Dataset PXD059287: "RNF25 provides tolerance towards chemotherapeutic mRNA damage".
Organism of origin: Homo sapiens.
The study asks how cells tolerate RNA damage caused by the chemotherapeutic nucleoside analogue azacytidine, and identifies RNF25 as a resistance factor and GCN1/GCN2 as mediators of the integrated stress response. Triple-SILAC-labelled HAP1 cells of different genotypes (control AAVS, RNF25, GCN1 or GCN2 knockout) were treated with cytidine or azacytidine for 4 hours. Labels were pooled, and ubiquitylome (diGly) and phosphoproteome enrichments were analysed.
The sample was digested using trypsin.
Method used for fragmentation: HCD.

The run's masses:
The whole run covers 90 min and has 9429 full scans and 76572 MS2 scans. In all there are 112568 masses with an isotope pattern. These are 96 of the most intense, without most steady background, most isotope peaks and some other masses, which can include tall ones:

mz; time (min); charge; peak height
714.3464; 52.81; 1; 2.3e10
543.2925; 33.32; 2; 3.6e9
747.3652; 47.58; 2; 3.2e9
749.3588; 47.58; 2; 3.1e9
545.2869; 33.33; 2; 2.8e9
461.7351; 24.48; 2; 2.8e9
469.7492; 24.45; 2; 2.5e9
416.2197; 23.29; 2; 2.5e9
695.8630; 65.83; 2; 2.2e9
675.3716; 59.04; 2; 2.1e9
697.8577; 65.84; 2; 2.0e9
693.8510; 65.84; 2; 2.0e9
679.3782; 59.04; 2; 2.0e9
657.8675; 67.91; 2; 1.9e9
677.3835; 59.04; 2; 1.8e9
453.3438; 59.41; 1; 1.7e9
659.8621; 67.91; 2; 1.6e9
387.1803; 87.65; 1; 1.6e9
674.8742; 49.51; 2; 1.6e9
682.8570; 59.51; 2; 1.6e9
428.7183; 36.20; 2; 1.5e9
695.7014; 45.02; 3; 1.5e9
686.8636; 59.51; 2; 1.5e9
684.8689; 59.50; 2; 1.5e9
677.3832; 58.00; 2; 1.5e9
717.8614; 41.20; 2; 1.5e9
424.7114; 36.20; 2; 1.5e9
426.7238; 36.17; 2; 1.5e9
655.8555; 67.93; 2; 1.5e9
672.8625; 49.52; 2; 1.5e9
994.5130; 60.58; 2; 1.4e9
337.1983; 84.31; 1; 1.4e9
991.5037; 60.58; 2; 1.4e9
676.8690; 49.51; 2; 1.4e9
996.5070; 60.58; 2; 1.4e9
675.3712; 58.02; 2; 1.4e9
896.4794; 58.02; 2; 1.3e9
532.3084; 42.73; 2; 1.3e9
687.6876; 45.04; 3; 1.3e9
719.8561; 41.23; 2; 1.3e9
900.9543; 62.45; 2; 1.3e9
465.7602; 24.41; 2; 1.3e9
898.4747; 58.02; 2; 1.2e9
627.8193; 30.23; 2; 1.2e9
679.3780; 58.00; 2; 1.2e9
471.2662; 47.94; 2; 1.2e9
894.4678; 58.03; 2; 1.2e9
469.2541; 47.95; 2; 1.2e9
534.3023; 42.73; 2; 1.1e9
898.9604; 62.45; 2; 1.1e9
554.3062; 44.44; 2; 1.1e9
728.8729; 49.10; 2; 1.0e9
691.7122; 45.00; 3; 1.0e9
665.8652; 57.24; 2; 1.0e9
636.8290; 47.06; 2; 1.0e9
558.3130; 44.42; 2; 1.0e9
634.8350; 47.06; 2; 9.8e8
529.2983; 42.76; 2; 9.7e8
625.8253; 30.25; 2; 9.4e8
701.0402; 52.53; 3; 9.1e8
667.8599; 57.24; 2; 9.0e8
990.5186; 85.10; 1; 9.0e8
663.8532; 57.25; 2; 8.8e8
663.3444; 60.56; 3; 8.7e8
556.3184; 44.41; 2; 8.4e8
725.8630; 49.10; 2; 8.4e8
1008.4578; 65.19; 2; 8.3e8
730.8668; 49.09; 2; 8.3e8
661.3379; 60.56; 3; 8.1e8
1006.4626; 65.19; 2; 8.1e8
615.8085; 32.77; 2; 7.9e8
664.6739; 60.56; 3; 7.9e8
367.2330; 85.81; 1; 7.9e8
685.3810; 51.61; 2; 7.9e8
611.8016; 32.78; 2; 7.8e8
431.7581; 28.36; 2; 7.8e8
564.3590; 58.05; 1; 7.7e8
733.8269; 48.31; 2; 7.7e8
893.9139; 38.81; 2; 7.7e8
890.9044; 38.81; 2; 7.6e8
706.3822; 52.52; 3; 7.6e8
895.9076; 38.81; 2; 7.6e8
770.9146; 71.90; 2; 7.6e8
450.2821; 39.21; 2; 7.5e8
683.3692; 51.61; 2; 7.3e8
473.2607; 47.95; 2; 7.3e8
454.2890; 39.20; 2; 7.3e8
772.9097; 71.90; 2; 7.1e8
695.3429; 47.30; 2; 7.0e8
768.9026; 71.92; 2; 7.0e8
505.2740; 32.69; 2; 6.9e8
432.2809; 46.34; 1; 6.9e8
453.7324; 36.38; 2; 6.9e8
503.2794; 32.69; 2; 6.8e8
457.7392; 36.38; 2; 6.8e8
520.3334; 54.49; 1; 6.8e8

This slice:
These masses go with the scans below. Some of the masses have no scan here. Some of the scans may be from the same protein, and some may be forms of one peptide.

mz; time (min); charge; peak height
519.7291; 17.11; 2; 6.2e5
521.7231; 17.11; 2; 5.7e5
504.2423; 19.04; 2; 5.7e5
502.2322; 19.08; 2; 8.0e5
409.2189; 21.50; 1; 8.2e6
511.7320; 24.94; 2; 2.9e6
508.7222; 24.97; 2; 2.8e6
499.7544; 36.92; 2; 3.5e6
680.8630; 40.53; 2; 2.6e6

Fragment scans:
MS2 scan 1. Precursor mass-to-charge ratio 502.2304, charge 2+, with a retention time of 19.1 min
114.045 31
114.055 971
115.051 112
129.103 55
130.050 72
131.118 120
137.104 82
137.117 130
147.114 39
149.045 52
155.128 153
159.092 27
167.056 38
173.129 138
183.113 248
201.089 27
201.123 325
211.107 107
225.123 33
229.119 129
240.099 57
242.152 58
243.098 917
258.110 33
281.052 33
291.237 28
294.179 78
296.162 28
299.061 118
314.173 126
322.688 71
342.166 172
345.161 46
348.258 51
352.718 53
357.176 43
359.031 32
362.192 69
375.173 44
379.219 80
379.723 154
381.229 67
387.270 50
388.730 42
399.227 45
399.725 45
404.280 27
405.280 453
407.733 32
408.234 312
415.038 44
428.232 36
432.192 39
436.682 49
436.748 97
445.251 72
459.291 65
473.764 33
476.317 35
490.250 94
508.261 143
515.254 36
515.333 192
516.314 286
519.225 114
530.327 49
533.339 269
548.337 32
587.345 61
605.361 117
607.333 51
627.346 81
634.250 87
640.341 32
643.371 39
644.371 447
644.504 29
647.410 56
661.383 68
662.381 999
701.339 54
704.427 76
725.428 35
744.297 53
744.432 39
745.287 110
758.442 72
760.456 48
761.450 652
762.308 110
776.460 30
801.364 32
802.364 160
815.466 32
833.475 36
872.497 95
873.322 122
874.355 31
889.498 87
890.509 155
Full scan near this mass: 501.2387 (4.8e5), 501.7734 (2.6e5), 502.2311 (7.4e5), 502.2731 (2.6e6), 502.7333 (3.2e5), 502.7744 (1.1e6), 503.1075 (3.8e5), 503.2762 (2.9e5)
Peak assignments: [(147.114, "y1 +K"), (375.173, "y2 +C[+125.0477]"), (432.192, "y3 +G"), (519.225, "y4 +S"), (634.250, "y5 +D"), (762.308, "y6 +Q"), (242.152, "b2 +IQ"), (129.103, "y1-H2O"), (744.297, "y6-H2O"), (745.287, "y6-NH3"), (436.682, "y7-H2O(2+)"), (225.123, "b2-NH3")]
Ranked matches: {"IQQDSGC[+125.0477]K": "probable"}
Protein: Far upstream element-binding protein 2 (KHSRP, Q92945)

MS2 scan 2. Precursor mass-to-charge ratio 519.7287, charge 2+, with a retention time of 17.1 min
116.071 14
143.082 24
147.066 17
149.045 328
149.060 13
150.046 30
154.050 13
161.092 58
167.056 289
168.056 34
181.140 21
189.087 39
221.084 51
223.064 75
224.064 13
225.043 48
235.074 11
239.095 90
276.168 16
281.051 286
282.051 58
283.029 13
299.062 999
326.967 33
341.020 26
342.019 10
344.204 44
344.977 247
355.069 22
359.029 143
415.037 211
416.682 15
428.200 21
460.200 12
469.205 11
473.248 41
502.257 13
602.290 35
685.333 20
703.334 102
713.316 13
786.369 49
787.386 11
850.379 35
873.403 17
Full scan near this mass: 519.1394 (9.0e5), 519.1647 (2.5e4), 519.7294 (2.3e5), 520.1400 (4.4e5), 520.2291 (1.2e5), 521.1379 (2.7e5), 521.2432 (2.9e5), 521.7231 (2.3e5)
Peak assignments: [(181.140, "y1 +R[Label:13C(6)]"), (344.204, "y2 +Y"), (473.248, "y3 +E"), (602.290, "y4 +E"), (703.334, "y5 +T"), (850.379, "y6 +M[Oxidation]"), (469.205, "y7(2+) +S"), (189.087, "b2 +TS"), (685.333, "y5-H2O"), (416.682, "y6-H2O(2+)"), (873.403, "y7-CH4SO"), (460.200, "y7-H2O(2+)"), (161.092, "a2")]
Ranked matches: {"TSM[Oxidation]TEEYR[Label:13C(6)]": "probable"}
Protein: Far upstream element-binding protein 2 (KHSRP, Q92945)

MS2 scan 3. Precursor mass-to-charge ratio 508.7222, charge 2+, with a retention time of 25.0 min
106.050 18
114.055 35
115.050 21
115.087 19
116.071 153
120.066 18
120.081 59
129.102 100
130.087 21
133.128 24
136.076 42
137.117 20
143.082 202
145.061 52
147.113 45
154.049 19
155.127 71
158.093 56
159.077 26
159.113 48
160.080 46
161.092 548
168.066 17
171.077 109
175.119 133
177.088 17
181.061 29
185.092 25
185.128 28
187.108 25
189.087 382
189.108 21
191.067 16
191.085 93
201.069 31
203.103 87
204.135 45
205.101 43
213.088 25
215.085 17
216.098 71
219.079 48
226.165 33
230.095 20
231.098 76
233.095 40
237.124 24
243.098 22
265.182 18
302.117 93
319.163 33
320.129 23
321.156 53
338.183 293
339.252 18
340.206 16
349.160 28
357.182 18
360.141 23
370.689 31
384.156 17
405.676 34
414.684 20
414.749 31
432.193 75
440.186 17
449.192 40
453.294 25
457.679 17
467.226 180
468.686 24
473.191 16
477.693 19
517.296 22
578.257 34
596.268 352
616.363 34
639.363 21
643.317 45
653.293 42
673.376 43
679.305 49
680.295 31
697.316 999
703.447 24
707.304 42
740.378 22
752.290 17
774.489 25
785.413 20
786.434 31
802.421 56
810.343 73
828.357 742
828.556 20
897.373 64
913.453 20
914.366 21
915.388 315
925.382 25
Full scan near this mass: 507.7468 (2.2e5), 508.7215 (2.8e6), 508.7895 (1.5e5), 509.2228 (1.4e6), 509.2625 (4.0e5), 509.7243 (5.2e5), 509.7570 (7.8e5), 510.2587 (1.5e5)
Peak assignments: [(175.119, "y1 +R"), (338.183, "y2 +Y"), (467.226, "y3 +E"), (596.268, "y4 +E"), (697.316, "y5 +T"), (349.160, "y5(2+)"), (828.357, "y6 +M"), (414.684, "y6(2+)"), (915.388, "y7 +S"), (189.087, "b2 +TS"), (320.129, "b3 +M"), (158.093, "y1-NH3"), (321.156, "y2-NH3"), (578.257, "y4-H2O"), (679.305, "y5-H2O"), (680.295, "y5-NH3"), (810.343, "y6-H2O"), (405.676, "y6-H2O(2+)"), (897.373, "y7-H2O"), (449.192, "y7-H2O(2+)"), (171.077, "b2-H2O"), (302.117, "b3-H2O"), (161.092, "a2"), (191.085, "SM-CO internal"), (201.069, "SM-H2O internal"), (203.103, "TE-CO internal"), (205.101, "MT-CO internal"), (213.088, "TE-H2O internal"), (215.085, "MT-H2O internal"), (219.079, "SM internal"), (231.098, "TE internal"), (233.095, "MT internal"), (360.141, "TEE internal"), (136.076, "Imm-Y")]
Ranked matches: {"TSMTEEYR": "secure"}
Protein: Far upstream element-binding protein 2 (KHSRP, Q92945)

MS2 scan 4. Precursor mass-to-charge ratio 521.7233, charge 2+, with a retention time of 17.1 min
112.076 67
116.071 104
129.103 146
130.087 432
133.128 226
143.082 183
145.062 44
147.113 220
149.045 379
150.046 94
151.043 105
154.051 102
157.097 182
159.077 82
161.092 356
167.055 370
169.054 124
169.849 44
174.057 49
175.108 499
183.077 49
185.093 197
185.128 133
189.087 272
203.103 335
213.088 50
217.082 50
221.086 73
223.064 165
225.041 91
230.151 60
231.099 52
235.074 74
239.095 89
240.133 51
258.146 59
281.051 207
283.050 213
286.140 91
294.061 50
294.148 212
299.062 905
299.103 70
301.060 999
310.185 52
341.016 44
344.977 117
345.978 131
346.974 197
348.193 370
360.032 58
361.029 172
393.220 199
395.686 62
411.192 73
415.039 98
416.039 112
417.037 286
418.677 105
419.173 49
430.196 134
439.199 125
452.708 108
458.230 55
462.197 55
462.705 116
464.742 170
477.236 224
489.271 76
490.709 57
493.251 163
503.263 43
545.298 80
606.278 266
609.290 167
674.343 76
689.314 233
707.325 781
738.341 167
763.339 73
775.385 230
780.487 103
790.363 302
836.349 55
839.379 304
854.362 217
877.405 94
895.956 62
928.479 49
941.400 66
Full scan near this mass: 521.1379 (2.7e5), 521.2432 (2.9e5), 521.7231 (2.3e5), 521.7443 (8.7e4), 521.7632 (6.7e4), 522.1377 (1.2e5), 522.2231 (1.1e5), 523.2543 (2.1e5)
Relative to scan 2, this peptide measures about 3.99 Da heavier. The peaks in common include scan 2's b2. Moved by the same mass: that scan's y1 to 185.128, y2 to 348.193, y3 to 477.236, y4 to 606.278, y5 to 707.325.
Peak assignments: [(185.128, "y1 +R[Label:13C(6)15N(4)]"), (348.193, "y2 +Y"), (477.236, "y3 +E"), (606.278, "y4 +E"), (707.325, "y5 +T"), (854.362, "y6 +M[Oxidation]"), (941.400, "y7 +S"), (189.087, "b2 +TS"), (689.314, "y5-H2O"), (790.363, "y6-CH4SO"), (836.349, "y6-H2O"), (418.677, "y6-H2O(2+)"), (419.173, "y6-NH3(2+)"), (462.197, "y7-H2O(2+)"), (161.092, "a2")]
Ranked matches: {"TSM[Oxidation]TEEYR[Label:13C(6)15N(4)]": "secure"}
Protein: Far upstream element-binding protein 2 (KHSRP, Q92945)

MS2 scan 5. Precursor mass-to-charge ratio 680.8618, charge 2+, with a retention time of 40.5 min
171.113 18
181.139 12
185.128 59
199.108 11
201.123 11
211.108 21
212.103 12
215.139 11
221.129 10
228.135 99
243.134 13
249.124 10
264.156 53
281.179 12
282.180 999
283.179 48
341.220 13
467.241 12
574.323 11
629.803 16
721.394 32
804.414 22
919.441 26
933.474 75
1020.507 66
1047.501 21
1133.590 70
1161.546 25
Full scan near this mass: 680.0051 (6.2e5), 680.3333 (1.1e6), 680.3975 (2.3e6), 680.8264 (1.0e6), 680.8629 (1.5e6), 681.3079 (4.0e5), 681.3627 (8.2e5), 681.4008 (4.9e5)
Peak assignments: [(181.139, "y1 +R[Label:13C(6)]"), (721.394, "y7"), (933.474, "y9 +PD"), (467.241, "y9(2+)"), (1020.507, "y10 +S"), (1133.590, "y11 +I"), (228.135, "b2 +VQ"), (341.220, "b3 +I"), (211.108, "b2-NH3")]
Ranked matches: {"VQISPDSGGLPER[Label:13C(6)]": "probable"}
Protein: Far upstream element-binding protein 2 (KHSRP, Q92945)

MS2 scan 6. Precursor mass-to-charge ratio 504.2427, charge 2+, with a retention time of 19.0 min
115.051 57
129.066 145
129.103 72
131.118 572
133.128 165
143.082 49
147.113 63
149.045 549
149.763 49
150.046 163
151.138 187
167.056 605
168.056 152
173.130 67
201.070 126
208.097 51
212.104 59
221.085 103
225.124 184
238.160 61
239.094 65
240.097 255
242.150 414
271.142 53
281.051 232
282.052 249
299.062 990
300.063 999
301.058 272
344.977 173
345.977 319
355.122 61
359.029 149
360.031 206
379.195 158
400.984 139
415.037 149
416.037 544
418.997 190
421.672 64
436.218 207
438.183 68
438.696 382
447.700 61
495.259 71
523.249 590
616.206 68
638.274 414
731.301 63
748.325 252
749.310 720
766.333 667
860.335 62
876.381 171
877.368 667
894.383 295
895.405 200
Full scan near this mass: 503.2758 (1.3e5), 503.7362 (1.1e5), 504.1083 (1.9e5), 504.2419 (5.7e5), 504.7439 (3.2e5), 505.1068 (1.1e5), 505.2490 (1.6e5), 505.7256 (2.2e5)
Relative to scan 1, the neutral mass is about 4.02 Da heavier. Recurring here: scan 1's b2. Shifted by that mass: scan 1's y1 to 151.138, y2 to 379.195, y3 to 436.218, y4 to 523.249, y5 to 638.274.
Peak assignments: [(151.138, "y1 +K[+4.0251]"), (379.195, "y2 +C[+125.0477]"), (436.218, "y3 +G"), (523.249, "y4 +S"), (638.274, "y5 +D"), (766.333, "y6 +Q"), (447.700, "y7(2+) +Q"), (242.150, "b2 +IQ"), (133.128, "y1-H2O"), (748.325, "y6-H2O"), (749.310, "y6-NH3"), (876.381, "y7-H2O"), (877.368, "y7-NH3"), (438.696, "y7-H2O(2+)"), (225.124, "b2-NH3")]
Ranked matches: {"IQQDSGC[+125.0477]K[+4.0251]": "probable"}
Protein: Far upstream element-binding protein 2 (KHSRP, Q92945)

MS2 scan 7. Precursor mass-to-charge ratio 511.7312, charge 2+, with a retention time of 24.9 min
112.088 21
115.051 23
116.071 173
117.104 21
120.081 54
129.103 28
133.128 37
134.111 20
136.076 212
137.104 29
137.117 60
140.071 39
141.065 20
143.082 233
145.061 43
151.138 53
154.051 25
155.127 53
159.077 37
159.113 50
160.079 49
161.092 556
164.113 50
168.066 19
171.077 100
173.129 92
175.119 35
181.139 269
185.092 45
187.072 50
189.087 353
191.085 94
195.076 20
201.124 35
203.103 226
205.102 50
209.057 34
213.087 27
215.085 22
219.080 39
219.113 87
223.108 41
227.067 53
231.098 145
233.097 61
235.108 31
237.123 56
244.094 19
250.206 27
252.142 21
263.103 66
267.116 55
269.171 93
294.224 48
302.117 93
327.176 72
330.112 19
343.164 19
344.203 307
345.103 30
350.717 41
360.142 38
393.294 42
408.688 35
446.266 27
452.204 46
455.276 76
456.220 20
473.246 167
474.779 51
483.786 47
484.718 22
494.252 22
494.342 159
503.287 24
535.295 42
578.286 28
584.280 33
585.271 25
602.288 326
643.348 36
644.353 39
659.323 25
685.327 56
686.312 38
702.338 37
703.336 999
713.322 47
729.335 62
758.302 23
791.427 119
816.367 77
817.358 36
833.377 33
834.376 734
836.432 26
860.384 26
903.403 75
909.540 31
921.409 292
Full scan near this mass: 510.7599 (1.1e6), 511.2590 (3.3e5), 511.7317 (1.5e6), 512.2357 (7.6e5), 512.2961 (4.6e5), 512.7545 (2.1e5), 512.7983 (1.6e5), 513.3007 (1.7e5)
Relative to scan 3, this peptide measures about 6.02 Da heavier. The peaks in common include scan 3's b2. Moved by the same mass: scan 3's y1 to 181.139, y2 to 344.203, y3 to 473.246, y4 to 602.288, y5 to 703.336.
Peak assignments: [(181.139, "y1 +R[Label:13C(6)]"), (344.203, "y2 +Y"), (473.246, "y3 +E"), (602.288, "y4 +E"), (703.336, "y5 +T"), (834.376, "y6 +M"), (921.409, "y7 +S"), (189.087, "b2 +TS"), (164.113, "y1-NH3"), (327.176, "y2-NH3"), (456.220, "y3-NH3"), (584.280, "y4-H2O"), (685.327, "y5-H2O"), (686.312, "y5-NH3"), (343.164, "y5-H2O(2+)"), (816.367, "y6-H2O"), (817.358, "y6-NH3"), (408.688, "y6-H2O(2+)"), (903.403, "y7-H2O"), (452.204, "y7-H2O(2+)"), (171.077, "b2-H2O"), (302.117, "b3-H2O"), (161.092, "a2"), (191.085, "SM-CO internal"), (203.103, "TE-CO internal"), (205.102, "MT-CO internal"), (213.087, "TE-H2O internal"), (215.085, "MT-H2O internal"), (219.080, "SM internal"), (231.098, "TE internal"), (233.097, "MT internal"), (360.142, "TEE internal"), (136.076, "Imm-Y")]
Ranked matches: {"TSMTEEYR[Label:13C(6)]": "secure"}
Protein: Far upstream element-binding protein 2 (KHSRP, Q92945)

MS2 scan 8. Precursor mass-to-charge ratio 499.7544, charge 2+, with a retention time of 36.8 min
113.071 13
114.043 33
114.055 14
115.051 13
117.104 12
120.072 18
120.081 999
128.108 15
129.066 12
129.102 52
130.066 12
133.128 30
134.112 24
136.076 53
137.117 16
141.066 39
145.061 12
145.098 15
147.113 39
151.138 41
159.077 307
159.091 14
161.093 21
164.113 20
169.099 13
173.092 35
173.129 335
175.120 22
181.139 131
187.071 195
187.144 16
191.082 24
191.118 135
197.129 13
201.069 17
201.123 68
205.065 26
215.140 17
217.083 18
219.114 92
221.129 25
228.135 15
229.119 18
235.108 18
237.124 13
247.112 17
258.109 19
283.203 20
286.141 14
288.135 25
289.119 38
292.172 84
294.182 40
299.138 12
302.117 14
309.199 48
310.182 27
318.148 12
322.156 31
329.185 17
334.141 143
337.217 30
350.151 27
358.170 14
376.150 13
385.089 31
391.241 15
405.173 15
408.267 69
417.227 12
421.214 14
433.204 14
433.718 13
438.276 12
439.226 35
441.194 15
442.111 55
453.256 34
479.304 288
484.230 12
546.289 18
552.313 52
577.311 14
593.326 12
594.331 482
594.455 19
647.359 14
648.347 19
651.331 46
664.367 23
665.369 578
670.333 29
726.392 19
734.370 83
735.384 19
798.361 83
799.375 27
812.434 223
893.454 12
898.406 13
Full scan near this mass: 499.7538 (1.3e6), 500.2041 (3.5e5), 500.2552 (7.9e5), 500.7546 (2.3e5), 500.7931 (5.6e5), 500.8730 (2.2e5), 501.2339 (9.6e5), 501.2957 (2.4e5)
Peak assignments: [(181.139, "y1 +R[Label:13C(6)]"), (309.199, "y2 +Q"), (408.267, "y3 +V"), (479.304, "y4 +A"), (594.331, "y5 +D"), (665.369, "y6 +A"), (812.434, "y7 +F"), (187.071, "b2 +DA"), (334.141, "b3 +F"), (405.173, "b4 +A"), (164.113, "y1-NH3"), (292.172, "y2-NH3"), (391.241, "y3-NH3"), (647.359, "y6-H2O"), (648.347, "y6-NH3"), (159.077, "a2"), (191.118, "AF-CO internal"), (219.114, "AF internal"), (228.135, "VQ internal"), (258.109, "ADA internal"), (286.141, "DAV internal"), (120.081, "Imm-F")]
Ranked matches: {"DAFADAVQR[Label:13C(6)]": "secure"}
Protein: Far upstream element-binding protein 2 (KHSRP, Q92945)

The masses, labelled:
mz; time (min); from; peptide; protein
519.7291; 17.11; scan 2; TSM[Oxidation]TEEYR[Label:13C(6)]; KHSRP
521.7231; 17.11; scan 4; TSM[Oxidation]TEEYR[Label:13C(6)15N(4)]; KHSRP
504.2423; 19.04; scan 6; IQQDSGC[+125.0477]K[+4.0251]; KHSRP
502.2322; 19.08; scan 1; IQQDSGC[+125.0477]K; KHSRP
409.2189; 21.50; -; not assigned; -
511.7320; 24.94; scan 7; TSMTEEYR[Label:13C(6)]; KHSRP
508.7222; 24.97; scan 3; TSMTEEYR; KHSRP
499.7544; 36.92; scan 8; DAFADAVQR[Label:13C(6)]; KHSRP
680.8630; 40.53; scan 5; VQISPDSGGLPER[Label:13C(6)]; KHSRP

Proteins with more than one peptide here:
- Scans 1, 2, 3, 4, 5, 6, 7 and 8: 4 peptides of Far upstream element-binding protein 2 (KHSRP, Q92945). These scans cover residues 72-80, 143-150 and 170-190 of its 711 residues.